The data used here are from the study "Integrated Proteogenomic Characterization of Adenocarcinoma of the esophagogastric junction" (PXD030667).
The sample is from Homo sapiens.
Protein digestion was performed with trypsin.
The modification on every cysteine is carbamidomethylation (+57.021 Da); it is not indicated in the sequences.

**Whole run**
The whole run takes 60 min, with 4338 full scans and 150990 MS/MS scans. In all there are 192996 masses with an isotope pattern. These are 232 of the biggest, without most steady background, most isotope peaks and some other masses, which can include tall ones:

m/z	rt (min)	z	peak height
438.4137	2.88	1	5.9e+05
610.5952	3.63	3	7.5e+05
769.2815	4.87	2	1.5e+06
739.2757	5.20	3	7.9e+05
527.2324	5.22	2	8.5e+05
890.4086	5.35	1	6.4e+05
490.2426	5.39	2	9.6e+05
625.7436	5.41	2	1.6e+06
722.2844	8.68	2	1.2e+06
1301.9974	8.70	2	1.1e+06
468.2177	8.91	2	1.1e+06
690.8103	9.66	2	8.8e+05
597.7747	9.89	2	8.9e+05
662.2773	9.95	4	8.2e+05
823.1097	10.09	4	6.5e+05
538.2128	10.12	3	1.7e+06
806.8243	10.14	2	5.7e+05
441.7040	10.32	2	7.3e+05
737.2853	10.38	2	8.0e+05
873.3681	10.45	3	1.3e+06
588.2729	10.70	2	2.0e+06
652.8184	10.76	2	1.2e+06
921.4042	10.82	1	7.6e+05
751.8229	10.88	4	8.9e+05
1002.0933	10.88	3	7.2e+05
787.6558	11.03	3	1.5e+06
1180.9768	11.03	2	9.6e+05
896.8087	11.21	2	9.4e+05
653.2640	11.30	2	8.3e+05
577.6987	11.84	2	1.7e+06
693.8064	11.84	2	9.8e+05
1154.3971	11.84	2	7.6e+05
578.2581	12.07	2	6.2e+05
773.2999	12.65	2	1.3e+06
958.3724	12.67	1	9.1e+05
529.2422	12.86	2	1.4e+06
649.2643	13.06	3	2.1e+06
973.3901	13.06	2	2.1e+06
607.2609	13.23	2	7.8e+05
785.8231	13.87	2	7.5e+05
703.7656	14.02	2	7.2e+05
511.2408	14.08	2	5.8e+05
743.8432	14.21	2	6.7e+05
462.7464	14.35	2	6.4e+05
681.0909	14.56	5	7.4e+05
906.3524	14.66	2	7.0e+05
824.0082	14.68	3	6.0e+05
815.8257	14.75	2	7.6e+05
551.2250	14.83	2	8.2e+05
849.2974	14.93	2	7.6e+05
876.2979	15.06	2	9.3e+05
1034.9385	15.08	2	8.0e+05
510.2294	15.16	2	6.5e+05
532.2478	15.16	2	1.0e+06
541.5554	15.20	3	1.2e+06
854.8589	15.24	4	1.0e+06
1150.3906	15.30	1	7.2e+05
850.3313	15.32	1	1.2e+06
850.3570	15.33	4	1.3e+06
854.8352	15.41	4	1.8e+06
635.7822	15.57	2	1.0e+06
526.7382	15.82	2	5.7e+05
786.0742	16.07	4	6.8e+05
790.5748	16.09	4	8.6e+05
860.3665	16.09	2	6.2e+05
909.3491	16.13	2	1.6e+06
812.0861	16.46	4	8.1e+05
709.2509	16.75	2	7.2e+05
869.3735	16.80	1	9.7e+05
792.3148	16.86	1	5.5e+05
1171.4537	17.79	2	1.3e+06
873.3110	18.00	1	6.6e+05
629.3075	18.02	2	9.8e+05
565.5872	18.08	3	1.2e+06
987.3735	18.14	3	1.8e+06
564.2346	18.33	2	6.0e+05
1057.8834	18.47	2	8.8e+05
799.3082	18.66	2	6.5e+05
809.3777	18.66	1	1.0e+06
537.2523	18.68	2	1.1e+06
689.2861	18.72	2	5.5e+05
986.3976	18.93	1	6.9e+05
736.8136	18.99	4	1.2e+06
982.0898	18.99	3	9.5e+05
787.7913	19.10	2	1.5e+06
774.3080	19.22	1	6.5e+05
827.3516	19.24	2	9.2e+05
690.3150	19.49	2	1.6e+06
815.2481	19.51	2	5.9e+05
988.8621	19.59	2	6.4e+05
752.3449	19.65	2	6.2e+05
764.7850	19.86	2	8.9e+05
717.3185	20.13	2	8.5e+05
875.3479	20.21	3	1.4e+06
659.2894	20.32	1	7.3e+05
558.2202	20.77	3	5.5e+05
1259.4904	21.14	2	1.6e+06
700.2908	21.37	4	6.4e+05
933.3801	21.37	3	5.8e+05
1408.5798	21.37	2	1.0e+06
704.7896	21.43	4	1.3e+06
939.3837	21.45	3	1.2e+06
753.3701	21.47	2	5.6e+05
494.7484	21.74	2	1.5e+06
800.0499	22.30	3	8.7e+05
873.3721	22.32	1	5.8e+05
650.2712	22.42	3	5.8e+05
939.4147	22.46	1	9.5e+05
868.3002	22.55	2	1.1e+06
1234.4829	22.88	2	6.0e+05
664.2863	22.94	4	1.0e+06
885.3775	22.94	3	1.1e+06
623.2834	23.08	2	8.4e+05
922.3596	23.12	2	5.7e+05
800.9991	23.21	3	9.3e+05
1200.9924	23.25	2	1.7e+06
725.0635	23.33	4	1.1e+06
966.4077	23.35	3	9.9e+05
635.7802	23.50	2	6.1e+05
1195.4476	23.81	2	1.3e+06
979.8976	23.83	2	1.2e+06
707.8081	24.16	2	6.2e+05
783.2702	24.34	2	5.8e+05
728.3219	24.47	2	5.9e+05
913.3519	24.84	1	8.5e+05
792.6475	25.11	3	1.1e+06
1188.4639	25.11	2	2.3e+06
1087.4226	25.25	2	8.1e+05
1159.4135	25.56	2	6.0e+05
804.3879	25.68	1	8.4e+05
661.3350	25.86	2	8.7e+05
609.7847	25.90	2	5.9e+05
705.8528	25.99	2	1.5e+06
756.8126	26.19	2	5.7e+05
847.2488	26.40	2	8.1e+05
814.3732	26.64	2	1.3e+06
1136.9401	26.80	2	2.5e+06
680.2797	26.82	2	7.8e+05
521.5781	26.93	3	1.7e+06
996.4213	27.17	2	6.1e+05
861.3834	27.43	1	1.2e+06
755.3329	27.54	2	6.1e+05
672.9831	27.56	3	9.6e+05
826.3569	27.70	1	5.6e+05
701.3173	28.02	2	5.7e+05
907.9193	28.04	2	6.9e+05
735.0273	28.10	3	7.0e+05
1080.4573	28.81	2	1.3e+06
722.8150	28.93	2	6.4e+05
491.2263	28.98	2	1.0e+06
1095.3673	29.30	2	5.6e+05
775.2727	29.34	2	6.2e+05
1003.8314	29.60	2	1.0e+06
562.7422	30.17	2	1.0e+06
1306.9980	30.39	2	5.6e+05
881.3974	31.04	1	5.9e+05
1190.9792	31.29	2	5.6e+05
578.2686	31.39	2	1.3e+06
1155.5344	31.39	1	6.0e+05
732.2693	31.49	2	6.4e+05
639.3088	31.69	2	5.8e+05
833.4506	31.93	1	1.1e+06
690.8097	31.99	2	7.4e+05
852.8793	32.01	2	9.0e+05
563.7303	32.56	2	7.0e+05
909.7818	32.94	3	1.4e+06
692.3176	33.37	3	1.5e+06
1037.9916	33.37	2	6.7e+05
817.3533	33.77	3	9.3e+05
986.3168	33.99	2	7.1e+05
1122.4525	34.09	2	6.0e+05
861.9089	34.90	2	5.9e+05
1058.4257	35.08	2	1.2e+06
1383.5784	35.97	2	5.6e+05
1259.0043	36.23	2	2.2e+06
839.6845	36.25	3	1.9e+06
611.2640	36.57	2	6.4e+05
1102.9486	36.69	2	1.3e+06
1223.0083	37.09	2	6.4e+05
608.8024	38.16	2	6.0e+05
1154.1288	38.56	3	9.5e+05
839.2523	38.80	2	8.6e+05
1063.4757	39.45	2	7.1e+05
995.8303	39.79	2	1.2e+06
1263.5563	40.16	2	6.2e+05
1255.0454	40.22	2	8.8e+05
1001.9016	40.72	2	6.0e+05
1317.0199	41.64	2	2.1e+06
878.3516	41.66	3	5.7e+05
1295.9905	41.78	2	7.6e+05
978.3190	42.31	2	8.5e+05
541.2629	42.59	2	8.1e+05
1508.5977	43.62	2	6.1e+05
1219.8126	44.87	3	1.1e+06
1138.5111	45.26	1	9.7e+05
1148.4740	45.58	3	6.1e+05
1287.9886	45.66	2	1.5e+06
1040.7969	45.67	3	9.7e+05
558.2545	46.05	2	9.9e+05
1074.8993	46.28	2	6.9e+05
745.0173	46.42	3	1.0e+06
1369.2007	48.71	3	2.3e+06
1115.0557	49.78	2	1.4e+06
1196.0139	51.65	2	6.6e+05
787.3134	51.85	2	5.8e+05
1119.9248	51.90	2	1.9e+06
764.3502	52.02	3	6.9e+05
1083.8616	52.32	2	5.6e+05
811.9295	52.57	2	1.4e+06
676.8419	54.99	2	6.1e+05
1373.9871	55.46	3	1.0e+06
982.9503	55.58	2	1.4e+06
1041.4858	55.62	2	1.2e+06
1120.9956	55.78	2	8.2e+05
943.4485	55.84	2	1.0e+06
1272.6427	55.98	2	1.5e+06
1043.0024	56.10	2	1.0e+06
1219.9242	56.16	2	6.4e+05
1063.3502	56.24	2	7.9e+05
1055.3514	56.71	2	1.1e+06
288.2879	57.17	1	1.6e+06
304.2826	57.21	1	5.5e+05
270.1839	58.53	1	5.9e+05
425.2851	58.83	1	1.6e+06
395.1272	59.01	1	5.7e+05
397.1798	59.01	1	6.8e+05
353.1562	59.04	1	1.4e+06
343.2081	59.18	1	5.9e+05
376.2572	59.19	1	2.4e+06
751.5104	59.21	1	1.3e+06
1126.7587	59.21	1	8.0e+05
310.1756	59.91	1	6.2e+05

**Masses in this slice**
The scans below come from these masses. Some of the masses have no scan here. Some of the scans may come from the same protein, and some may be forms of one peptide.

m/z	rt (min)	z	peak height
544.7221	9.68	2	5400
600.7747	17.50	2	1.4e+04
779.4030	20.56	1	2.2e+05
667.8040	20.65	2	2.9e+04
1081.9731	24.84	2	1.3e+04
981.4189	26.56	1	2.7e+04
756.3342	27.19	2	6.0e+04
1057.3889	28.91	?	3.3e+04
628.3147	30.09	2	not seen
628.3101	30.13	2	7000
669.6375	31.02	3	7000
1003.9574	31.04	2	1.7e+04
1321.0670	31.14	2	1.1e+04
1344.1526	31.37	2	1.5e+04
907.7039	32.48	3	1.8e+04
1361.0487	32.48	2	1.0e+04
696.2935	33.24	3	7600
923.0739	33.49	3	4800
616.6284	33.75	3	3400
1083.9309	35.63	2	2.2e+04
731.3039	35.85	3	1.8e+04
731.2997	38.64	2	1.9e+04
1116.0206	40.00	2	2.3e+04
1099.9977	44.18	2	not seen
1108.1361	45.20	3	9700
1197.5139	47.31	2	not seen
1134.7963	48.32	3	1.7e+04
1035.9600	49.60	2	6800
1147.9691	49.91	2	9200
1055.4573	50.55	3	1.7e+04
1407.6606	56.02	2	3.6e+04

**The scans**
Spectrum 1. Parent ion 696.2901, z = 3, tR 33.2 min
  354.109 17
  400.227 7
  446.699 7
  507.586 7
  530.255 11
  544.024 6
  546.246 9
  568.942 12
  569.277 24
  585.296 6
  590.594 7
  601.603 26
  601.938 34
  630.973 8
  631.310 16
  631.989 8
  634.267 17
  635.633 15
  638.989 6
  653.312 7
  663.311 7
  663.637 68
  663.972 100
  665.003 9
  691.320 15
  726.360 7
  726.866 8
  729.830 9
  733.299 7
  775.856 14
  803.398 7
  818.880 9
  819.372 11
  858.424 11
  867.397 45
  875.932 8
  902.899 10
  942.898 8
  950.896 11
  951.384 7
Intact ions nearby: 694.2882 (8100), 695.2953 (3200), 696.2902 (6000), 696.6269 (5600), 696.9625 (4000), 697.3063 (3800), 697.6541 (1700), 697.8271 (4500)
Peak labels:
400.227 y_3 +PQR
818.880 y_14^2
867.397 y_15^2 +P
950.896 y_16^2 +S[+79.9663]
634.267 y_16^3
354.109 b_3 +SVS[+79.9663]
726.360 y_13-98^2
663.637 prec-98^3
663.972 prec-98^3 13C
726.866 y_13-98^2 13C
Match: SVS[+79.9663]PSPS[+79.9663]VLSEGRDEPQR (about even, 40%) or SVS[+79.9663]PSPSVLS[+79.9663]EGRDEPQR (less likely, 25%) or SVS[+79.9663]PS[+79.9663]PSVLSEGRDEPQR (less likely, 15%) or none of these (less likely, 20%)
These differ only in where the modification sits.
Source protein: Calcium-dependent secretion activator 2 (CADPS2, Q86UW7)

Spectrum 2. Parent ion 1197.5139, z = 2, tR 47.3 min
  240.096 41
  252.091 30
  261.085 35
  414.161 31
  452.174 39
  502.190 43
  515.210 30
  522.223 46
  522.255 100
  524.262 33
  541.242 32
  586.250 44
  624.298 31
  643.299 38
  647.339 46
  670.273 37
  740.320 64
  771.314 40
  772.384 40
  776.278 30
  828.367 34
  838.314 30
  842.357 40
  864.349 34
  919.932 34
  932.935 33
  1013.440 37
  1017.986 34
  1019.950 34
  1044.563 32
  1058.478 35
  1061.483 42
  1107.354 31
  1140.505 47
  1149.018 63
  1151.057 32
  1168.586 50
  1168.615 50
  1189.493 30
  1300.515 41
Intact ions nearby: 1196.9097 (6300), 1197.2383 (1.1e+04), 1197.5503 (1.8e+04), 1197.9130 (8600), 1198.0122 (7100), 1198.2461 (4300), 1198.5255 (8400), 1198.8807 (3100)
Peak labels: -
Match: no reliable match

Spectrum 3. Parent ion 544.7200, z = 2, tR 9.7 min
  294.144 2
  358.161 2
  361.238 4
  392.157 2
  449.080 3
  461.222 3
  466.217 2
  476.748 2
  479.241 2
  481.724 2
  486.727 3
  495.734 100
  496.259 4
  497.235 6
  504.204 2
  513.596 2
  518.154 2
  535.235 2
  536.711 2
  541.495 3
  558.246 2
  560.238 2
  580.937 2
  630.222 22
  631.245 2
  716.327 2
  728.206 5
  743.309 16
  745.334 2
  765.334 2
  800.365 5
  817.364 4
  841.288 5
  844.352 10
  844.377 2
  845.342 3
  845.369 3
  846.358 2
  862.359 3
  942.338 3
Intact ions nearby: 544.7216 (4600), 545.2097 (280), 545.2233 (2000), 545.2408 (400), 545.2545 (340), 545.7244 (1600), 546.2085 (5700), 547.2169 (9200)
Peak labels:
361.238 y_3 +ITK
765.334 y_6 +ECD
461.222 y_7^2 +R
728.206 b_5
841.288 b_6 +I
942.338 b_7 +T
630.222 b_5-98
743.309 b_6-98
844.352 b_7-98
495.734 prec-98^2
Match: S[+79.9663]RECDITK (more likely than not, 80%) or none of these (less likely, 20%)
Source protein: Peptidyl-prolyl cis-trans isomerase G (PPIG, Q13427), if the peptide is right

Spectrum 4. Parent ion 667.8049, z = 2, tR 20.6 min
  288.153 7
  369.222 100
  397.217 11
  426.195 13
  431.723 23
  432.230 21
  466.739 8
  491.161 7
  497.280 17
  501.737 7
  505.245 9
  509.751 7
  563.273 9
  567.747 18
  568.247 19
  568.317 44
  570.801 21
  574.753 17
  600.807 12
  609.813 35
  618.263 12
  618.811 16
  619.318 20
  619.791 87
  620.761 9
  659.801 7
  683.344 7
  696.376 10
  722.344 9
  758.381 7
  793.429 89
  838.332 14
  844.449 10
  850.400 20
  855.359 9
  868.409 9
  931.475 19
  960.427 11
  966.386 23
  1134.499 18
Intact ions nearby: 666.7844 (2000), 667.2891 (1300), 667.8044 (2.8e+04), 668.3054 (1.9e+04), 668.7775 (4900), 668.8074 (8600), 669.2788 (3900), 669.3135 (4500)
Peak labels:
369.222 y_3 +PPR
497.280 y_4 +Q
568.317 y_5 +A
696.376 y_6 +Q
793.429 y_7 +P
397.217 y_7^2
960.427 y_8 +S[+79.9663]
1134.499 y_10 +SS
567.747 y_10^2
288.153 b_3 +SLS
838.332 b_8
966.386 b_9 +Q
431.723 y_8-98^2
868.409 b_9-98
618.811 prec-98^2
619.318 internal PQAQPP
568.247 y_10^2 13C
Match: SLSSS[+79.9663]PQAQPPR (highly likely, 90%)
Source protein: GRIP1-associated protein 1 (GRIPAP1, Q4V328)

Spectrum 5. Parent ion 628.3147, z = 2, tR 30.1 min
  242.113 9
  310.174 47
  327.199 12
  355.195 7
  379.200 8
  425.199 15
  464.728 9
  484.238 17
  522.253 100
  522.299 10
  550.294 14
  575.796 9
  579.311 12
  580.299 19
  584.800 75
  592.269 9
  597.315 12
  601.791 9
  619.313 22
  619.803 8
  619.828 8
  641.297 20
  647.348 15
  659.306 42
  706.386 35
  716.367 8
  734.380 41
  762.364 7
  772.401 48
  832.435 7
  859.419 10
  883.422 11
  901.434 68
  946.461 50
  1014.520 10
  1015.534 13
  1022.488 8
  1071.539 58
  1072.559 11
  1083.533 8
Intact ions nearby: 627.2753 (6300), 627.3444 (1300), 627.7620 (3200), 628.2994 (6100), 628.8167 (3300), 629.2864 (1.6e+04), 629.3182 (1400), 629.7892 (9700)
Peak labels:
310.174 y_2 +YK
425.199 y_3 +D
522.253 y_4 +P
659.306 y_5 +H
772.401 y_6 +L
901.434 y_7 +E
1014.520 y_8 +L
1071.539 y_9 +G
584.800 y_10^2 +P
242.113 b_3 +SPG
355.195 b_4 +L
484.238 b_5 +E
597.315 b_6 +L
734.380 b_7 +H
946.461 b_9 +PD
641.297 y_5-18
883.422 y_7-18
575.796 y_10-18^2
579.311 b_6-18
716.367 b_7-18
464.728 b_9-18^2
327.199 a_4
706.386 a_7
619.313 prec-18^2
619.803 prec-17^2
647.348 internal PGLELH
Match: SPGLELHPDYK (almost certain, 99%)
Source protein: Deoxynucleoside triphosphate triphosphohydrolase SAMHD1 (SAMHD1, Q9Y3Z3)

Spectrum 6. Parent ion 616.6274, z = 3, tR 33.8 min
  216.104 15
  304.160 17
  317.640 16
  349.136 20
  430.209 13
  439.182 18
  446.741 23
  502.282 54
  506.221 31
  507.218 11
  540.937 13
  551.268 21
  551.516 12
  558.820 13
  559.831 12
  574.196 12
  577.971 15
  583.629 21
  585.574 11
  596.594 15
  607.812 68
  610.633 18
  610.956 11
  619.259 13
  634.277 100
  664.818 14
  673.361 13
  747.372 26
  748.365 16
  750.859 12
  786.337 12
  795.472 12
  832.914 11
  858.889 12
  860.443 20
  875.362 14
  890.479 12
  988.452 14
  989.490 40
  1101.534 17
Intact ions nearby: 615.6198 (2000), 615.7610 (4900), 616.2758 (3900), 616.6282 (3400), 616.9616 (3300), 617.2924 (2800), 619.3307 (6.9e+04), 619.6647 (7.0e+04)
Peak labels:
304.160 y_2 +ER
506.221 y_4 +SD
634.277 y_5 +Q
317.640 y_5^2
747.372 y_6 +L
860.443 y_7 +L
989.490 y_8 +E
430.209 b_7^2
988.452 b_8 +E
1101.534 b_9 +L
551.268 b_9^2
607.812 b_10^2 +L
858.889 y_14-18^2
890.479 b_8-98
502.282 b_9-98^2
558.820 b_10-98^2
610.633 prec-18^3
610.956 prec-17^3
Match: LKS[+79.9663]LHEAELLQSDER (highly likely, 90%)
Source protein: Isoform 2 of Centrosomal protein of 131 kDa (CEP131, Q9UPN4-2) (or a close relative)

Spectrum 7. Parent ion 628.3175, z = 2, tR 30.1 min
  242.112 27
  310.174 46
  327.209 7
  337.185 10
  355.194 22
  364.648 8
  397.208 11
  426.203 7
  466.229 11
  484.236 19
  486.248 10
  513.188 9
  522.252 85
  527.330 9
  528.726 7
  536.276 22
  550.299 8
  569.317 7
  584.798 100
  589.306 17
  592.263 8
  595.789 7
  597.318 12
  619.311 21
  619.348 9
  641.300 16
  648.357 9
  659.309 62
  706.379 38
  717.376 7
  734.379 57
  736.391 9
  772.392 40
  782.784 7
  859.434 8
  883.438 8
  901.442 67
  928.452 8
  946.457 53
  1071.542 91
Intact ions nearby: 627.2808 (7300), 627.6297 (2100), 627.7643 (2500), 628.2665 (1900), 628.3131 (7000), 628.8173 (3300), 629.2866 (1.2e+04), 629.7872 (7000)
The same precursor as scan 5 and at about the same time. The peaks in common include scan 5's b_9, y_2, y_4, y_5, y_6, y_7, y_9 and y_10^2.
Peak labels:
310.174 y_2 +YK
522.252 y_4 +PD
659.309 y_5 +H
772.392 y_6 +L
901.442 y_7 +E
1071.542 y_9 +GL
536.276 y_9^2
584.798 y_10^2 +P
242.112 b_3 +SPG
355.194 b_4 +L
484.236 b_5 +E
597.318 b_6 +L
734.379 b_7 +H
946.457 b_9 +PD
641.300 y_5-18
337.185 b_4-18
466.229 b_5-18
928.452 b_9-18
706.379 a_7
619.311 prec-18^2
397.208 internal PGLE
Match: SPGLELHPDYK (almost certain, 99%)
Source protein: Deoxynucleoside triphosphate triphosphohydrolase SAMHD1 (SAMHD1, Q9Y3Z3)

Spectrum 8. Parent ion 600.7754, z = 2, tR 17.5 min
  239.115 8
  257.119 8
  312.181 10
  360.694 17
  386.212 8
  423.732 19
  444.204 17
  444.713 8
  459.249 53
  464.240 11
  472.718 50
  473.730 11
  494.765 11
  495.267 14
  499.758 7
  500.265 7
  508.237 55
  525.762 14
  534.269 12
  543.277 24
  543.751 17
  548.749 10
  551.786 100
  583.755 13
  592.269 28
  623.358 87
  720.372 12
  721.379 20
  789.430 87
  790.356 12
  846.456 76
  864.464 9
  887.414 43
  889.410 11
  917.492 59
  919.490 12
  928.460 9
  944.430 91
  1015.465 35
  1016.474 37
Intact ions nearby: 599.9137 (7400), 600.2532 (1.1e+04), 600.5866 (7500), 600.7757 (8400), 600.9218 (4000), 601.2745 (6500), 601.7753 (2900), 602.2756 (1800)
Peak labels:
623.358 y_5
312.181 y_5^2
790.356 y_6 +S[+79.9663]
887.414 y_7 +P
444.204 y_7^2
944.430 y_8 +G
472.718 y_8^2
1015.465 y_9 +A
508.237 y_9^2
543.751 y_10^2 +A
257.119 b_3 +NAA
789.430 y_7-98
846.456 y_8-98
423.732 y_8-98^2
917.492 y_9-98
459.249 y_9-98^2
494.765 y_10-98^2
239.115 b_3-18
928.460 b_10-98
551.786 prec-98^2
495.267 y_10-98^2 13C
1016.474 y_9 13C
Match: NAAGPS[+79.9663]PHTLR (almost certain, 99%)
Source protein: Rho GTPase-activating protein 17 (ARHGAP17, Q68EM7)

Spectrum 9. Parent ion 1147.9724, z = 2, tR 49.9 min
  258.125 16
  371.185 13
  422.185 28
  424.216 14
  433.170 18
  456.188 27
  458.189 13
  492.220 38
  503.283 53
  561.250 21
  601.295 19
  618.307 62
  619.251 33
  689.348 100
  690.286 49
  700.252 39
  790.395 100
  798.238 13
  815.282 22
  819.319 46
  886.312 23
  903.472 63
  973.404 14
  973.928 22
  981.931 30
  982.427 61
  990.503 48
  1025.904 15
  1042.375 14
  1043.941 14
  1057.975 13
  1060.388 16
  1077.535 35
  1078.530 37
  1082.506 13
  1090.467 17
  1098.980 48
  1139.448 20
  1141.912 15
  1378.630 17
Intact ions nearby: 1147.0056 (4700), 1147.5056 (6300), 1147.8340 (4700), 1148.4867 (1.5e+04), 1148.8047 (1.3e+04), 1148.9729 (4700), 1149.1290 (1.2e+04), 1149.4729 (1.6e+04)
Peak labels:
503.283 y_4
618.307 y_5 +D
689.348 y_6 +A
790.395 y_7 +T
903.472 y_8 +L
990.503 y_9 +S
1077.535 y_10 +S
1378.630 y_13 +DDA
492.220 b_4
981.931 y_18-98^2
561.250 b_5-98
690.286 b_6-98
819.319 b_7-98
1098.980 prec-98^2
1139.448 prec-17^2
258.125 internal AW
982.427 y_18-98^2 13C
1078.530 y_10 13C
Match: YAWAS[+79.9663]EEDDASSLTADNLEK (almost certain, 99%)
Source protein: Isoform 2 of Centrosomal protein of 131 kDa (CEP131, Q9UPN4-2)

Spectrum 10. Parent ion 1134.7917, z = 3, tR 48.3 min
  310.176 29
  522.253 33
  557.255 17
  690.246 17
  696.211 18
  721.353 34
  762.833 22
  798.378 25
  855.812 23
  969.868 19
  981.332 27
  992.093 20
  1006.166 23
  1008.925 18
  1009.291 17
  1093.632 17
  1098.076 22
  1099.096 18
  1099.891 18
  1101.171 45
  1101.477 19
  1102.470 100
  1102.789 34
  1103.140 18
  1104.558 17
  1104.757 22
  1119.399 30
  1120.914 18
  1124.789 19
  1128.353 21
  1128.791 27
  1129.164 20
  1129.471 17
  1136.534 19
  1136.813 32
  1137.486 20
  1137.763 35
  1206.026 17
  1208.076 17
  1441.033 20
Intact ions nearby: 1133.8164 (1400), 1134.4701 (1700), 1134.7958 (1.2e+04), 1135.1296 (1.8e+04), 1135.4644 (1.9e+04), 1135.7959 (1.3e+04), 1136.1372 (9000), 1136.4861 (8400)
Peak labels:
310.176 y_2 +YK
522.253 y_4 +PD
721.353 y_12^2
696.211 b_11^2
981.332 b_17^2
1128.791 prec-18^3
Match: CDDS[+79.9663]PRTPSNT[+79.9663]PSAEADWSPGLELHPDYK (less likely, 15%) or CDDS[+79.9663]PRT[+79.9663]PSNTPSAEADWSPGLELHPDYK (less likely, 15%) or CDDS[+79.9663]PRTPS[+79.9663]NTPSAEADWSPGLELHPDYK (less likely, 10%) or none of these (about even, 60%)
These differ only in where the modification sits.
Source protein: Deoxynucleoside triphosphate triphosphohydrolase SAMHD1 (SAMHD1, Q9Y3Z3), if the peptide is right

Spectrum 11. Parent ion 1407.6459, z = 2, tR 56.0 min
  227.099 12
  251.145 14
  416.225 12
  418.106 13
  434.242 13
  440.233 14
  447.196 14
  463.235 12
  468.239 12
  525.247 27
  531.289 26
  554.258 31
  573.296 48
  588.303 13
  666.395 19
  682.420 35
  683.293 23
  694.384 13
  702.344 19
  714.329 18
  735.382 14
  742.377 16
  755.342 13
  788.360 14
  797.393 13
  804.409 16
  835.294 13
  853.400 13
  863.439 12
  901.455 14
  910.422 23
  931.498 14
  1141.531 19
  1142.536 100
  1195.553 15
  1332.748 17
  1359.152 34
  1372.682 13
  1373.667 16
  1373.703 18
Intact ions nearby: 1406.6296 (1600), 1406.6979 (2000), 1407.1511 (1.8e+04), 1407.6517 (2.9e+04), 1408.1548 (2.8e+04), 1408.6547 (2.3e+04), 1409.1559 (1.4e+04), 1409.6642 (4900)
Peak labels:
573.296 y_5
702.344 y_6 +E
1141.531 y_20^2
1195.553 b_11
434.242 b_5-98
531.289 b_6-98
901.455 b_9-98
Match: PS[+79.9663]PLGPPCLPVMDPETTLEEPETAR isolated at M+1 (highly likely, 90%)
Source protein: Zinc finger protein 446 (ZNF446, Q9NWS9)

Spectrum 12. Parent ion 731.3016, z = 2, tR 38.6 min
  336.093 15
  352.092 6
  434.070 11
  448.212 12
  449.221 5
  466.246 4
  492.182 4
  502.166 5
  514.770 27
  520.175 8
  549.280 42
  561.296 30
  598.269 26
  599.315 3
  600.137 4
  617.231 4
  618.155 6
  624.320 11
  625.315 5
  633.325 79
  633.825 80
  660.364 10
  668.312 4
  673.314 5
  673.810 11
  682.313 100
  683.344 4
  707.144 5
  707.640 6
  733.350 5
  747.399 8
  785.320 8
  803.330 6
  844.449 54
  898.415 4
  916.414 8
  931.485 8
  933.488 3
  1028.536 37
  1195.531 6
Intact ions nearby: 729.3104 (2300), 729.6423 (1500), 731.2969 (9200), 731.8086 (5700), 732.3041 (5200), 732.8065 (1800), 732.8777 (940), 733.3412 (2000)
Peak labels:
448.212 y_4
561.296 y_5 +L
660.364 y_6 +V
747.399 y_7 +S
844.449 y_8 +P
931.485 y_9 +S
466.246 y_9^2
1028.536 y_10 +P
514.770 y_10^2
1195.531 y_11 +S[+79.9663]
598.269 y_11^2
434.070 b_3 +S[+79.9663]VS[+79.9663]
618.155 b_5 +PS
549.280 y_11-98^2
336.093 b_3-98
520.175 b_5-98
617.231 b_6-98
803.330 b_8-98
916.414 b_9-98
682.313 prec-98^2
352.092 internal S[+79.9663]PS
Match: S[+79.9663]VS[+79.9663]PSPSVLSEGR (almost certain, 99%)
Source protein: Calcium-dependent secretion activator 2 (CADPS2, Q86UW7)

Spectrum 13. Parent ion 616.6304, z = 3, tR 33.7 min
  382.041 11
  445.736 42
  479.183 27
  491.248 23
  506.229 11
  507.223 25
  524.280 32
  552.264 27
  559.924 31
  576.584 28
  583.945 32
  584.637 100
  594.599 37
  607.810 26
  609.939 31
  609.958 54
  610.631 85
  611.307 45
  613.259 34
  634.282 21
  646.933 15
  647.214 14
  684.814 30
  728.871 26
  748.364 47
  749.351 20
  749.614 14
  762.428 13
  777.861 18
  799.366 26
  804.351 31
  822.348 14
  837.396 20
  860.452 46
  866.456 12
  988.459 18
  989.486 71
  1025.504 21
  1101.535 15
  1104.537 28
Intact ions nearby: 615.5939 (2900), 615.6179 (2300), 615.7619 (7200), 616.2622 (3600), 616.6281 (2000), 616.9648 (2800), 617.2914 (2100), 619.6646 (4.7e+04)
Same precursor as scan 6 and at about the same time. Shared peaks include scan 6's b_8, b_9, b_10^2, y_4, y_5, y_7 and y_8.
Peak labels:
506.229 y_4
634.282 y_5 +Q
860.452 y_7 +LL
989.486 y_8 +E
988.459 b_8
1101.535 b_9 +L
607.810 b_10^2 +L
837.396 b_14^2
445.736 b_8-98^2
610.631 prec-18^3
Match: LKS[+79.9663]LHEAELLQSDER (highly likely, 90%)
Source protein: Isoform 2 of Centrosomal protein of 131 kDa (CEP131, Q9UPN4-2) (or a close relative)

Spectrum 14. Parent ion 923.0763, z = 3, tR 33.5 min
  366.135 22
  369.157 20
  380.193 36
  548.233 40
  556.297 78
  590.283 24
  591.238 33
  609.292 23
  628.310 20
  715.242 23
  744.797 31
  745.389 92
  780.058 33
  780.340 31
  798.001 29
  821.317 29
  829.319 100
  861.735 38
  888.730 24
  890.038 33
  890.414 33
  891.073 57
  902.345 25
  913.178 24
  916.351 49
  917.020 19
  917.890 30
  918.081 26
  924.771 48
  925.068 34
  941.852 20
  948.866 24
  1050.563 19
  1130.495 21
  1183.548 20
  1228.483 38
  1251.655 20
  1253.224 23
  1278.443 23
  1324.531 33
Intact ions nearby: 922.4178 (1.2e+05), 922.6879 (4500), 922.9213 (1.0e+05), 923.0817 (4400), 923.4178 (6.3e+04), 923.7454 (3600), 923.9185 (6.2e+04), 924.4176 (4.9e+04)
Peak labels:
745.389 y_15^2
1278.443 b_11
829.319 b_15^2
780.340 b_15-98^2
890.414 prec-98^3
380.193 internal GQPP
Match: S[+79.9663]PS[+79.9663]PPTQHTGQPPGQPSAPSQLSAPR (about even, 40%) or S[+79.9663]PSPPTQHT[+79.9663]GQPPGQPSAPSQLSAPR (less likely, 5%) or none of these (about even, 55%)
These differ only in where the modification sits.
Source protein: Rho GTPase-activating protein 17 (ARHGAP17, Q68EM7), if the peptide is right

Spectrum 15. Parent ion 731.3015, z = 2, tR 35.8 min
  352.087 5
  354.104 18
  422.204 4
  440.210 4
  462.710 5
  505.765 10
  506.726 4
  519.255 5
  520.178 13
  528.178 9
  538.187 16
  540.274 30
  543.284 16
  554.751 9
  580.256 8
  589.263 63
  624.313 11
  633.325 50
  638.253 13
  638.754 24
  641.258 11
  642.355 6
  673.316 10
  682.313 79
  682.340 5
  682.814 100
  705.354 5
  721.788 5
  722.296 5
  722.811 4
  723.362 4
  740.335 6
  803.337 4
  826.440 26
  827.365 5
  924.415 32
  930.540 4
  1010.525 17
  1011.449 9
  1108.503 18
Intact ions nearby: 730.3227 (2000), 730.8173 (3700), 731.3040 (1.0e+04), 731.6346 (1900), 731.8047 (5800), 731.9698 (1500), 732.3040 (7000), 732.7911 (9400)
Peak labels:
528.178 y_4
641.258 y_5 +L
740.335 y_6 +V
827.365 y_7 +S
924.415 y_8 +P
462.710 y_8^2
1011.449 y_9 +S
1108.503 y_10 +P
554.751 y_10^2
638.253 y_11^2 +S[+79.9663]
354.104 b_3 +SVS[+79.9663]
538.187 b_5 +PS
543.284 y_5-98
642.355 y_6-98
826.440 y_8-98
1010.525 y_10-98
505.765 y_10-98^2
589.263 y_11-98^2
440.210 b_5-98
520.178 b_5-18
723.362 b_8-98
803.337 b_8-18
682.313 prec-98^2
722.296 prec-18^2
352.087 internal S[+79.9663]PS
682.814 prec-98^2 13C
Match: SVS[+79.9663]PSPSVLS[+79.9663]EGR (almost certain, 99%)
Source protein: Calcium-dependent secretion activator 2 (CADPS2, Q86UW7)

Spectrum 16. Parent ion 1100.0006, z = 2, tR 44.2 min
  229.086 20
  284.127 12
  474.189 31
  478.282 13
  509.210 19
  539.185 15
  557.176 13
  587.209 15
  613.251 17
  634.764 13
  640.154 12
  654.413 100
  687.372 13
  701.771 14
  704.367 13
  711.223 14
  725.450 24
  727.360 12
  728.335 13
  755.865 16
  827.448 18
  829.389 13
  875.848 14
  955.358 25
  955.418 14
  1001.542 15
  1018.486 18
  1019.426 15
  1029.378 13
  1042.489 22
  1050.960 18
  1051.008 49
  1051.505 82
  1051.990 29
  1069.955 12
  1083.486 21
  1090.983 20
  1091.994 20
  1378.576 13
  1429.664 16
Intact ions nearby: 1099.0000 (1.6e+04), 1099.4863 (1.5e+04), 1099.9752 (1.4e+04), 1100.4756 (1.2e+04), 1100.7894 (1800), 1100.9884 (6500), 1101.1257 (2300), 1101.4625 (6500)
Peak labels:
654.413 y_6
725.450 y_7 +A
539.185 b_5
711.223 b_7 +GD
955.358 b_9 +IM
613.251 b_7-98
1051.008 prec-98^2
1090.983 prec-18^2
1051.505 prec-98^2 13C
Match: KAGS[+79.9663]DGDIMDSSTEAPPISIK (highly likely, 90%)
Source protein: Capping protein, Arp2/3 and myosin-I linker protein 2 (CARMIL2, Q6F5E8)

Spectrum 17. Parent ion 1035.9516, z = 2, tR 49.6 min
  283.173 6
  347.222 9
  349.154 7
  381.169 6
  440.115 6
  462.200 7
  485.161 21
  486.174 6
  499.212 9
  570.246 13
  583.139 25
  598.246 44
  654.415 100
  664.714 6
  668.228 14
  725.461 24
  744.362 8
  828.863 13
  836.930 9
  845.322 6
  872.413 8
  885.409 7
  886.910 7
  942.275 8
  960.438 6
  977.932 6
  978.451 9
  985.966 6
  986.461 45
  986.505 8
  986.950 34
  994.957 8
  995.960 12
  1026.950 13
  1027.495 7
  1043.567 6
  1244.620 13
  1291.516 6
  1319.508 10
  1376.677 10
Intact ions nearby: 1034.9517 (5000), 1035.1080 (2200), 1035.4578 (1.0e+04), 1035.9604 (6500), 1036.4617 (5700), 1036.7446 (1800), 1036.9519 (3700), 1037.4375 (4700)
Against scan 16, the neutral mass is about 128.10 Da lighter. The peaks in common include that scan's y_6 and y_7. Moved by the same mass: that scan's b_7 to 583.139 (b_6 here).
Peak labels:
347.222 y_3 +SIK
654.415 y_6 +PPI
725.461 y_7 +A
1244.620 y_12
583.139 b_6
942.275 b_9 +IMD
485.161 b_6-98
598.246 b_7-98
1319.508 b_14-98
986.950 prec-98^2
1026.950 prec-18^2
Match: AGS[+79.9663]DGDIMDSSTEAPPISIK (highly likely, 90%)
Source protein: Capping protein, Arp2/3 and myosin-I linker protein 2 (CARMIL2, Q6F5E8)

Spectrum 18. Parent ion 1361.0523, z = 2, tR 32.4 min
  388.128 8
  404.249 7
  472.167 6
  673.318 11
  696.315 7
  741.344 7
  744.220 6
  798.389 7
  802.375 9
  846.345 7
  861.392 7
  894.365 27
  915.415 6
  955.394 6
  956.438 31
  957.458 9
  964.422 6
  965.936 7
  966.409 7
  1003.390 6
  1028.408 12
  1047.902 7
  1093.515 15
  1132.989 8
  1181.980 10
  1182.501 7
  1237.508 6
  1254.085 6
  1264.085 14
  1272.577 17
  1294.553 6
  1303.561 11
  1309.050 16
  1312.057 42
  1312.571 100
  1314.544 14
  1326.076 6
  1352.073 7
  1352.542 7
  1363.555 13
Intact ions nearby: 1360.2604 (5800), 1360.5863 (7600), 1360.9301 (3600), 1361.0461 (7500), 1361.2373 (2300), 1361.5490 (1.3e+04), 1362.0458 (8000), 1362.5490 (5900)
Peak labels:
673.318 y_6
802.375 y_7 +E
956.438 y_9 +PG
964.422 y_18^2
1047.902 y_19^2 +S[+79.9663]
1028.408 b_9
915.415 y_18-98^2
955.394 y_18-18^2
1237.508 y_23-17^2
696.315 b_7-98
1272.577 b_13-98
1312.057 prec-98^2
1352.073 prec-18^2
1352.542 prec-17^2
Match: TEEPLGS[+79.9663]PHPSGTVES[+79.9663]PGEGPQDTR (more likely than not, 80%) or none of these (less likely, 20%)
Source protein: Zinc finger protein 446 (ZNF446, Q9NWS9), if the peptide is right

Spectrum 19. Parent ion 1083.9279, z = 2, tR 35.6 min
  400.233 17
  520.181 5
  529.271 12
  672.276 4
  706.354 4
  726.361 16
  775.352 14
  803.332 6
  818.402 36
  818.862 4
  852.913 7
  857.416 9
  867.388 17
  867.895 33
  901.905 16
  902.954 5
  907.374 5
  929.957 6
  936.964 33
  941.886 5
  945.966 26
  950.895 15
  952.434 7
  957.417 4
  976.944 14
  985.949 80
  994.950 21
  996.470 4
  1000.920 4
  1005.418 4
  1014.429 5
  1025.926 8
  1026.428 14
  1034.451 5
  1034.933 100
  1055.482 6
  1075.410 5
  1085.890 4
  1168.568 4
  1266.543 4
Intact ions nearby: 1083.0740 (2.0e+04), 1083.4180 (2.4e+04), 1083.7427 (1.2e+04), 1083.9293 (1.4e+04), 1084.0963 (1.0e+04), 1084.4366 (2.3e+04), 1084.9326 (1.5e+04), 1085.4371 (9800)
Relative to scan 12, the neutral mass is about 705.25 Da heavier. Moved by the same mass, divided by the ion's charge: that scan's y_5 to 1266.543 (y_10 here), y_9^2 to 818.862 (y_14^2 here), y_10^2 to 867.388 (y_15^2 here), y_11^2 to 950.895 (y_16^2 here).
Peak labels:
400.233 y_3 +PQR
529.271 y_4 +E
857.416 y_7 +GRD
1266.543 y_10 +LS[+79.9663]E
775.352 y_13^2 +PSV
818.862 y_14^2 +S
867.388 y_15^2 +P
950.895 y_16^2 +S[+79.9663]
1055.482 y_9-98
1168.568 y_10-98
726.361 y_13-98^2
818.402 y_15-98^2
901.905 y_16-98^2
941.886 y_16-18^2
520.181 b_5-98
803.332 b_8-98
1034.933 prec-98^2
1075.410 prec-17^2
867.895 y_15^2 13C
Match: S[+79.9663]VS[+79.9663]PSPSVLS[+79.9663]EGRDEPQR (more likely than not, 65%) or S[+79.9663]VSPS[+79.9663]PSVLS[+79.9663]EGRDEPQR (less likely, 15%) or SVS[+79.9663]PS[+79.9663]PSVLS[+79.9663]EGRDEPQR (less likely, 15%)
These differ only in where the modification sits.
Source protein: Calcium-dependent secretion activator 2 (CADPS2, Q86UW7)

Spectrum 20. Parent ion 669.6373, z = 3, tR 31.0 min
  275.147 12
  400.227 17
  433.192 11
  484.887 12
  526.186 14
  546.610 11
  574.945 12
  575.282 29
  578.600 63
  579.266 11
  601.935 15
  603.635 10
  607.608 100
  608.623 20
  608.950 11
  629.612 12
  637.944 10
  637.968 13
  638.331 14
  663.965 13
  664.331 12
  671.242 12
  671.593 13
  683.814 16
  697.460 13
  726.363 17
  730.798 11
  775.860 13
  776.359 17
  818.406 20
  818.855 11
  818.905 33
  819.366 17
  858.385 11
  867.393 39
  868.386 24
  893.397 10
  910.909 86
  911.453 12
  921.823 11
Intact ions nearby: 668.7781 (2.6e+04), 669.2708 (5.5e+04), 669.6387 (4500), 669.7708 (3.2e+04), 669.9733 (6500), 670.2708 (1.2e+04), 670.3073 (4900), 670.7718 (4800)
Peak labels:
400.227 y_3 +PQR
818.855 y_14^2
867.393 y_15^2 +P
578.600 y_15^3
910.909 y_16^2 +S
607.608 y_16^3
726.363 y_13-98^2
818.406 y_15-98^2
858.385 y_15-18^2
911.453 y_17-98^2
663.965 prec-17^3
818.905 y_15-98^2 13C
Match: SVSPSPSVLS[+79.9663]EGRDEPQR (about even, 40%) or SVSPSPS[+79.9663]VLSEGRDEPQR (about even, 40%) or SVSPS[+79.9663]PSVLSEGRDEPQR (less likely, 10%)
These differ only in where the modification sits.
Source protein: Calcium-dependent secretion activator 2 (CADPS2, Q86UW7)

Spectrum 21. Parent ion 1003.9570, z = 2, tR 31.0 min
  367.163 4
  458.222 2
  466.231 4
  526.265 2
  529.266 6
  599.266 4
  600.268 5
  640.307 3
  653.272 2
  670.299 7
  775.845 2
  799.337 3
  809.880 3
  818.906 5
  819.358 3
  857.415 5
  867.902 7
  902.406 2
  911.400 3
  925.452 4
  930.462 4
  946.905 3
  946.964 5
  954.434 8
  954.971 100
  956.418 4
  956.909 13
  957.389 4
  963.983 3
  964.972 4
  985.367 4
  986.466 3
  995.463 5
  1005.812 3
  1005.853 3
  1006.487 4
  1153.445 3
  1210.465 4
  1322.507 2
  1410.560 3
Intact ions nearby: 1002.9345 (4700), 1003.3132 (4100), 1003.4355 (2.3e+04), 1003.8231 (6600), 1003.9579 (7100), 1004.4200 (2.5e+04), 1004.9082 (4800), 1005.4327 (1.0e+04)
Peak labels:
529.266 y_4
857.415 y_7 +GRD
986.466 y_8 +E
1153.445 y_9 +S[+79.9663]
458.222 b_5
809.880 y_14-18^2
902.406 y_16-17^2
867.902 b_17-98^2
954.971 prec-98^2
995.463 prec-17^2
Match: SVSPSPSVLS[+79.9663]EGRDEPQR (about even, 60%) or SVSPSPS[+79.9663]VLSEGRDEPQR (less likely, 20%) or none of these (less likely, 20%)
These differ only in where the modification sits.
Source protein: Calcium-dependent secretion activator 2 (CADPS2, Q86UW7), if the peptide is right

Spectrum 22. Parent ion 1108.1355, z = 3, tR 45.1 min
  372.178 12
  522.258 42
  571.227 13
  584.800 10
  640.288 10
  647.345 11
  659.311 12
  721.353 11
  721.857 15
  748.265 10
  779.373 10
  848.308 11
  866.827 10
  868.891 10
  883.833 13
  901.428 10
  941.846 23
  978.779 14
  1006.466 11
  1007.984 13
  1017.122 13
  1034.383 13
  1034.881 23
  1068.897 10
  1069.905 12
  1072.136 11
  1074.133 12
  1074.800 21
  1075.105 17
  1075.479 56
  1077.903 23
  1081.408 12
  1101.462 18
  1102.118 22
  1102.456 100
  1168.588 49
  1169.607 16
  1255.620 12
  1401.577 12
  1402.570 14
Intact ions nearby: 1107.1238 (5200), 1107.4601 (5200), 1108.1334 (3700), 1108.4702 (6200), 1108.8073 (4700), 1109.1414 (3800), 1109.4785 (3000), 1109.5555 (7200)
Peak labels:
522.258 y_4
659.311 y_5 +H
901.428 y_7 +EL
1168.588 y_10 +PGL
584.800 y_10^2
1255.620 y_11 +S
721.353 y_12^2 +W
1006.466 y_18^2
748.265 b_13^2
848.308 b_15^2 +AE
883.833 b_16^2 +A
1034.383 b_18^2 +DW
1077.903 b_19^2 +S
1068.897 b_19-18^2
1075.479 prec-98^3
1102.118 prec-18^3
1102.456 prec-17^3
571.227 internal PSAEAD
647.345 internal PGLELH
721.857 y_12^2 13C
1034.881 b_18^2 13C
Match: CDDS[+79.9663]PRTPSNTPSAEADWSPGLELHPDYK (about even, 45%) or CDDSPRTPSNT[+79.9663]PSAEADWSPGLELHPDYK (less likely, 15%) or CDDSPRT[+79.9663]PSNTPSAEADWSPGLELHPDYK (less likely, 15%) or CDDSPRTPS[+79.9663]NTPSAEADWSPGLELHPDYK (less likely, 10%)
These differ only in where the modification sits.
Source protein: Deoxynucleoside triphosphate triphosphohydrolase SAMHD1 (SAMHD1, Q9Y3Z3)

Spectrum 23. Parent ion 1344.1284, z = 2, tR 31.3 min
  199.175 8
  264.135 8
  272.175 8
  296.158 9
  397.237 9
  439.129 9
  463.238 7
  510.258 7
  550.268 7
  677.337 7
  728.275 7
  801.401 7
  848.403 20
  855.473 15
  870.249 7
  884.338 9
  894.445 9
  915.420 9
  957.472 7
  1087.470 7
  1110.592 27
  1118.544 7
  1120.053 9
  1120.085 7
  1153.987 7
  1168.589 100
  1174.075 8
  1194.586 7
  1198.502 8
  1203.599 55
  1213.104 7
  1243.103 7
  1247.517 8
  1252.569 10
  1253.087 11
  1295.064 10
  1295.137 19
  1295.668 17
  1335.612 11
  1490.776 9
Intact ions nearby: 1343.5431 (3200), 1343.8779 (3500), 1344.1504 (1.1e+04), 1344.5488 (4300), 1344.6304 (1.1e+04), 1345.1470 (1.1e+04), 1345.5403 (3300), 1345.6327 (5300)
Peak labels:
272.175 y_2 +PR
855.473 y_8
1110.592 y_11 +PSA
1295.668 y_13 +GQ
1120.053 y_22^2
1168.589 y_23^2 +P
1198.502 b_11
1203.599 y_24-17^2
677.337 b_7-98
915.420 b_9-98
1295.137 prec-98^2
1335.612 prec-17^2
Match: S[+79.9663]PSPPTQHTGQPPGQPSAPSQLSAPR (more likely than not, 75%) or SPS[+79.9663]PPTQHTGQPPGQPSAPSQLSAPR (less likely, 15%)
These differ only in where the modification sits.
Source protein: Rho GTPase-activating protein 17 (ARHGAP17, Q68EM7)

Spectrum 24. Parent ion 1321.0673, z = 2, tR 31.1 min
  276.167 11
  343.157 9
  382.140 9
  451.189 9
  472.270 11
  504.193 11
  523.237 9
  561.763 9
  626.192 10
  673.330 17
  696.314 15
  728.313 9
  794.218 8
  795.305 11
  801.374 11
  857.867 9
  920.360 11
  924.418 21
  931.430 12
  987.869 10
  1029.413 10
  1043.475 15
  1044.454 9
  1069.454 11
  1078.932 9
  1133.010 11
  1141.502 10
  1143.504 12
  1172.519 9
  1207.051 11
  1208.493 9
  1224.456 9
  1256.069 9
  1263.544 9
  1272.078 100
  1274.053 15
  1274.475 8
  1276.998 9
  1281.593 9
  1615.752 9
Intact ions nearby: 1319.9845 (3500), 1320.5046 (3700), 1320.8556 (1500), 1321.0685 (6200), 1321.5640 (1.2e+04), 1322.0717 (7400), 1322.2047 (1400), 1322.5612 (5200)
Peak labels:
276.167 y_2 +TR
673.330 y_6
1043.475 y_10
1172.519 y_11 +E
924.418 y_18^2
1141.502 y_22^2
1133.010 y_22-17^2
696.314 b_7-98
1272.078 prec-98^2
Match: TEEPLGS[+79.9663]PHPSGTVESPGEGPQDTR (more likely than not, 80%) or T[+79.9663]EEPLGSPHPSGTVESPGEGPQDTR (less likely, 5%) or none of these (less likely, 15%)
These differ only in where the modification sits.
Source protein: Zinc finger protein 446 (ZNF446, Q9NWS9)

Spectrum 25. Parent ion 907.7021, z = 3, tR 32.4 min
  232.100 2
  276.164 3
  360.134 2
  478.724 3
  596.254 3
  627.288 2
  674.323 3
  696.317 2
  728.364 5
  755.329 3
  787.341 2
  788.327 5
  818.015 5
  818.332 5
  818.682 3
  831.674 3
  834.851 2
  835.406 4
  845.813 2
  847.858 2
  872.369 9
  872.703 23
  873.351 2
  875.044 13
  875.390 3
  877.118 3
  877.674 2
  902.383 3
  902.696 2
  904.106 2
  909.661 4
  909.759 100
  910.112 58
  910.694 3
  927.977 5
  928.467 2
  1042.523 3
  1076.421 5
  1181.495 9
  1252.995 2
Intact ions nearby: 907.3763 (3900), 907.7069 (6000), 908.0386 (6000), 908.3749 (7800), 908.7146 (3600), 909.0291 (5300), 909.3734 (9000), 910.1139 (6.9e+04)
Peak labels:
276.164 y_2 +TR
478.724 y_9^2
755.329 y_14^2
1076.421 y_20^2
1181.495 y_22^2 +PL
360.134 b_3 +TEE
627.288 b_6 +PLG
696.317 b_7-98
873.351 b_8-18
875.044 prec-98^3
Match: TEEPLGS[+79.9663]PHPSGTVES[+79.9663]PGEGPQDTR (more likely than not, 70%) or TEEPLGSPHPS[+79.9663]GTVES[+79.9663]PGEGPQDTR (less likely, 10%) or TEEPLGSPHPSGT[+79.9663]VES[+79.9663]PGEGPQDTR (less likely, 5%) or none of these (less likely, 15%)
These differ only in where the modification sits.
Source protein: Zinc finger protein 446 (ZNF446, Q9NWS9)

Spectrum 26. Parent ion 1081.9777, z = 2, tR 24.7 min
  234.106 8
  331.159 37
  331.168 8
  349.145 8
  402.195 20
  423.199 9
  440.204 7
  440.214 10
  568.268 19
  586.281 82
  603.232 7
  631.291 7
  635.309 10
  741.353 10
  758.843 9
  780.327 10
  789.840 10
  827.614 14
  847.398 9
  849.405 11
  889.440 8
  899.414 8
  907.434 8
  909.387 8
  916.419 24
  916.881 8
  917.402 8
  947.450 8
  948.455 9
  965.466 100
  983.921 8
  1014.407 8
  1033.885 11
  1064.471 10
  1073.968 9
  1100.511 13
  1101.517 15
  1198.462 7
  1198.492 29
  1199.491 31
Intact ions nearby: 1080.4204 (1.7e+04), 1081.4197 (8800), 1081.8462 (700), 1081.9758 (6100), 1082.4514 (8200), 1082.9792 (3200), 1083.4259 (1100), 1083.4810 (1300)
Peak labels:
234.106 y_2 +SQ
331.159 y_3 +P
402.195 y_4 +A
586.281 y_6 +PS
965.466 y_10
1198.492 b_11
916.881 b_18^2
568.268 y_6-18
947.450 y_10-18
849.405 y_17-17^2
1100.511 b_11-98
780.327 b_15-18^2
440.214 internal PSAPS
948.455 y_10-18 13C
1101.517 b_11-98 13C
1199.491 b_11 13C
Match: S[+79.9663]PSPPTQHTGQPPGQPSAPSQ (about even, 40%) or SPS[+79.9663]PPTQHTGQPPGQPSAPSQ (less likely, 30%) or SPSPPTQHT[+79.9663]GQPPGQPSAPSQ (less likely, 15%) or SPSPPT[+79.9663]QHTGQPPGQPSAPSQ (less likely, 5%)
These differ only in where the modification sits.
Source protein: Rho GTPase-activating protein 17 (ARHGAP17, Q68EM7)

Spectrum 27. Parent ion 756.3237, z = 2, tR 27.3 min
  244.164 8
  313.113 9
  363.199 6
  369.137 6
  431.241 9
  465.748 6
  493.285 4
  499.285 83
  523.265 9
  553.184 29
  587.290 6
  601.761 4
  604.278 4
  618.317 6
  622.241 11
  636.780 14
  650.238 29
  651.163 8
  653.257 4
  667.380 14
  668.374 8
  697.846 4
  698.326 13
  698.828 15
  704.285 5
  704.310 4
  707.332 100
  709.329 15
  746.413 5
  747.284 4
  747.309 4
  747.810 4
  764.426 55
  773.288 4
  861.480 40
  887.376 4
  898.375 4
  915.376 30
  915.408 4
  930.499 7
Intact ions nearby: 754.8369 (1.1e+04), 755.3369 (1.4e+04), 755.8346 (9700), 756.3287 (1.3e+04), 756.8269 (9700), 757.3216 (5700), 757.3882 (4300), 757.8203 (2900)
Peak labels:
244.164 y_2 +PK
499.285 y_5 +PGT
667.380 y_7 +PA
764.426 y_8 +P
861.480 y_9 +P
431.241 y_9^2
369.137 b_4
651.163 b_6 +DS[+79.9663]
746.413 y_8-18
930.499 y_10-98
523.265 y_11-98^2
587.290 y_13-98^2
553.184 b_6-98
650.238 b_7-98
747.284 b_8-98
915.376 b_10-98
707.332 prec-98^2
747.309 prec-18^2
747.810 prec-17^2
363.199 internal PPPA
Match: [-17.0265]-QEAGDS[+79.9663]PPPAPGTPK (almost certain, 99%)
Source protein: Transcription initiation factor TFIID subunit 6 (TAF6, P49848)

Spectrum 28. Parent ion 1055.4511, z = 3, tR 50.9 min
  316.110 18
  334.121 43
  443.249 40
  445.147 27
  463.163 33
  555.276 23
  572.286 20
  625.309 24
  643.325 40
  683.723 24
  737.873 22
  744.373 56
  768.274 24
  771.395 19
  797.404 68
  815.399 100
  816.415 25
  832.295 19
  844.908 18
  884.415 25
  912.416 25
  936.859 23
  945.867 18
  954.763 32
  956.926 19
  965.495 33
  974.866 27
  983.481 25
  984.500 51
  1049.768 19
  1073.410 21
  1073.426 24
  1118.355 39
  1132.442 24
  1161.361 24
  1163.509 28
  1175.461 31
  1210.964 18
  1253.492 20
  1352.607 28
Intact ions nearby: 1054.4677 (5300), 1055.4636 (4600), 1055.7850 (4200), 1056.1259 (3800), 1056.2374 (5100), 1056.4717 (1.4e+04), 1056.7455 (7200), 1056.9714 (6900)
Peak labels:
334.121 y_3 +EEG
463.163 y_4 +E
768.274 y_13^2
832.295 y_14^2 +Q
945.867 y_17^2 +GGL
1175.461 y_22^2
1210.964 y_23^2 +A
443.249 b_4
572.286 b_5 +E
643.325 b_6 +A
744.373 b_7 +T
815.399 b_8 +A
316.110 y_3-18
445.147 y_4-18
936.859 y_17-18^2
1073.410 y_20-18^2
625.309 b_6-18
797.404 b_8-18
884.415 b_9-18
983.481 b_10-18
1049.768 prec-17^3
Match: LTVEEATASVSEGGGLQGITM[+15.9949]KDS[+79.9663]DEEEEG (about even, 45%) or LTVEEATASVSEGGGLQGIT[+79.9663]M[+15.9949]KDSDEEEEG (about even, 40%) or LTVEEATASVS[+79.9663]EGGGLQGITM[+15.9949]KDSDEEEEG (less likely, 5%)
These differ only in where the modification sits.
Source protein: Calcium-dependent secretion activator 2 (CADPS2, Q86UW7)

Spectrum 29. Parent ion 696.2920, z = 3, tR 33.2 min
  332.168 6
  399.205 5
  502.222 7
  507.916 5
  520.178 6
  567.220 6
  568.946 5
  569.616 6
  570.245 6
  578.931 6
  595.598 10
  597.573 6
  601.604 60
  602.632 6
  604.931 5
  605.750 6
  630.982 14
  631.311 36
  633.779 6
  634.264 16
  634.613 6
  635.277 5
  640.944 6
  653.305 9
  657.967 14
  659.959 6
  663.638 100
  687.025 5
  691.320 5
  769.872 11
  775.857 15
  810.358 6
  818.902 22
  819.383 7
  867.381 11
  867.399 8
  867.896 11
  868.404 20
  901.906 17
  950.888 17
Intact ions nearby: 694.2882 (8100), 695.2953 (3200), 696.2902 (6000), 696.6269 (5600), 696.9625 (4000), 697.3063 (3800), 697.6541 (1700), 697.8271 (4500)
Peak labels:
633.779 y_10^2
867.399 y_15^2
950.888 y_16^2 +S[+79.9663]
634.264 y_16^3
769.872 y_14-98^2
810.358 y_14-17^2
901.906 y_16-98^2
520.178 b_5-18
663.638 prec-98^3
867.896 y_15^2 13C
868.404 y_15^2 13C2
Match: SVS[+79.9663]PSPSVLS[+79.9663]EGRDEPQR (less likely, 30%) or SVS[+79.9663]PS[+79.9663]PSVLSEGRDEPQR (less likely, 25%) or none of these (about even, 45%)
These differ only in where the modification sits.
Source protein: Calcium-dependent secretion activator 2 (CADPS2, Q86UW7), if the peptide is right

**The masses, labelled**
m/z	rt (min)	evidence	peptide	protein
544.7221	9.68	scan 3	S[+79.9663]RECDITK (uncertain)	PPIG, if the peptide is right
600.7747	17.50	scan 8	NAAGPS[+79.9663]PHTLR	ARHGAP17
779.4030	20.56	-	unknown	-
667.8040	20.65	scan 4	SLSSS[+79.9663]PQAQPPR	GRIPAP1
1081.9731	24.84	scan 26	S[+79.9663]PSPPTQHTGQPPGQPSAPSQ (site uncertain)	ARHGAP17
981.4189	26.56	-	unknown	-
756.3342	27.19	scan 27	[-17.0265]-QEAGDS[+79.9663]PPPAPGTPK	TAF6
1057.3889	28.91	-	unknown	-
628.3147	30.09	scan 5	SPGLELHPDYK	SAMHD1
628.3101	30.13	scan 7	SPGLELHPDYK	SAMHD1
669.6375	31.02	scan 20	SVSPSPSVLS[+79.9663]EGRDEPQR (site uncertain)	CADPS2
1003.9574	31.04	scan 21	SVSPSPSVLS[+79.9663]EGRDEPQR (uncertain)	CADPS2, if the peptide is right
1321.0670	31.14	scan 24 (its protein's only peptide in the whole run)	TEEPLGS[+79.9663]PHPSGTVESPGEGPQDTR (site uncertain)	ZNF446 (rests on one peptide)
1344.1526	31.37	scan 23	S[+79.9663]PSPPTQHTGQPPGQPSAPSQLSAPR (site uncertain)	ARHGAP17
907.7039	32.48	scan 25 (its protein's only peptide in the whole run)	TEEPLGS[+79.9663]PHPSGTVES[+79.9663]PGEGPQDTR (site uncertain)	ZNF446 (rests on one peptide)
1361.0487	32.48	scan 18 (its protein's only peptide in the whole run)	TEEPLGS[+79.9663]PHPSGTVES[+79.9663]PGEGPQDTR (uncertain)	ZNF446, if the peptide is right (rests on one peptide)
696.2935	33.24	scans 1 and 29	SVS[+79.9663]PSPS[+79.9663]VLSEGRDEPQR (site uncertain)	CADPS2
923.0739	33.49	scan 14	S[+79.9663]PS[+79.9663]PPTQHTGQPPGQPSAPSQLSAPR (only a guess)	ARHGAP17, if the peptide is right
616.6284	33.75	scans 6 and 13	LKS[+79.9663]LHEAELLQSDER	CEP131 (or a close relative)
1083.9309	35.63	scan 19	S[+79.9663]VS[+79.9663]PSPSVLS[+79.9663]EGRDEPQR (site uncertain)	CADPS2
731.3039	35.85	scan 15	SVS[+79.9663]PSPSVLS[+79.9663]EGR	CADPS2
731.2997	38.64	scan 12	S[+79.9663]VS[+79.9663]PSPSVLSEGR	CADPS2
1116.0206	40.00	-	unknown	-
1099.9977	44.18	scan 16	KAGS[+79.9663]DGDIMDSSTEAPPISIK	CARMIL2
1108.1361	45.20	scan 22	CDDS[+79.9663]PRTPSNTPSAEADWSPGLELHPDYK (site uncertain)	SAMHD1
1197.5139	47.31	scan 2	unknown	-
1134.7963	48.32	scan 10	CDDS[+79.9663]PRTPSNT[+79.9663]PSAEADWSPGLELHPDYK (only a guess)	SAMHD1, if the peptide is right
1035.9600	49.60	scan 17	AGS[+79.9663]DGDIMDSSTEAPPISIK	CARMIL2
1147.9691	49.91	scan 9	YAWAS[+79.9663]EEDDASSLTADNLEK	CEP131
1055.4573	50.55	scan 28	LTVEEATASVSEGGGLQGITM[+15.9949]KDS[+79.9663]DEEEEG (site uncertain)	CADPS2
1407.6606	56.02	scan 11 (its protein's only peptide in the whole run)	PS[+79.9663]PLGPPCLPVMDPETTLEEPETAR isolated at M+1	ZNF446 (rests on one peptide)

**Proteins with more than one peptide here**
- Scans 1, 12, 15, 19, 20 and 28: 3 peptides of Calcium-dependent secretion activator 2 (CADPS2, Q86UW7). These scans cover residues 56-73 and 1267-1296 of its 1296 residues. Scans 21 and 29 may belong here too.
- Scans 5, 7 and 22: 2 peptides of Deoxynucleoside triphosphate triphosphohydrolase SAMHD1 (SAMHD1, Q9Y3Z3). These scans cover residues 15-43 of its 626 residues. Scan 10 may belong here too.
- Scans 6, 9 and 13: 2 peptides of Isoform 2 of Centrosomal protein of 131 kDa (CEP131, Q9UPN4-2). These scans cover residues 485-504 and 726-740 of its 1080 residues. 1 of the peptides could also come from a close relative.
- Scans 8, 23 and 26: 3 peptides of Rho GTPase-activating protein 17 (ARHGAP17, Q68EM7). These scans cover residues 620-630 and 674-699 of its 881 residues. Scan 14 may belong here too.
- Scans 11, 24 and 25: 2 peptides of Zinc finger protein 446 (ZNF446, Q9NWS9). These scans cover residues 2-26 and 131-155 of its 450 residues. Scan 18 may belong here too.
- Scans 16 and 17: 2 peptides of Capping protein, Arp2/3 and myosin-I linker protein 2 (CARMIL2, Q6F5E8). These scans cover residues 1243-1263 of its 1435 residues.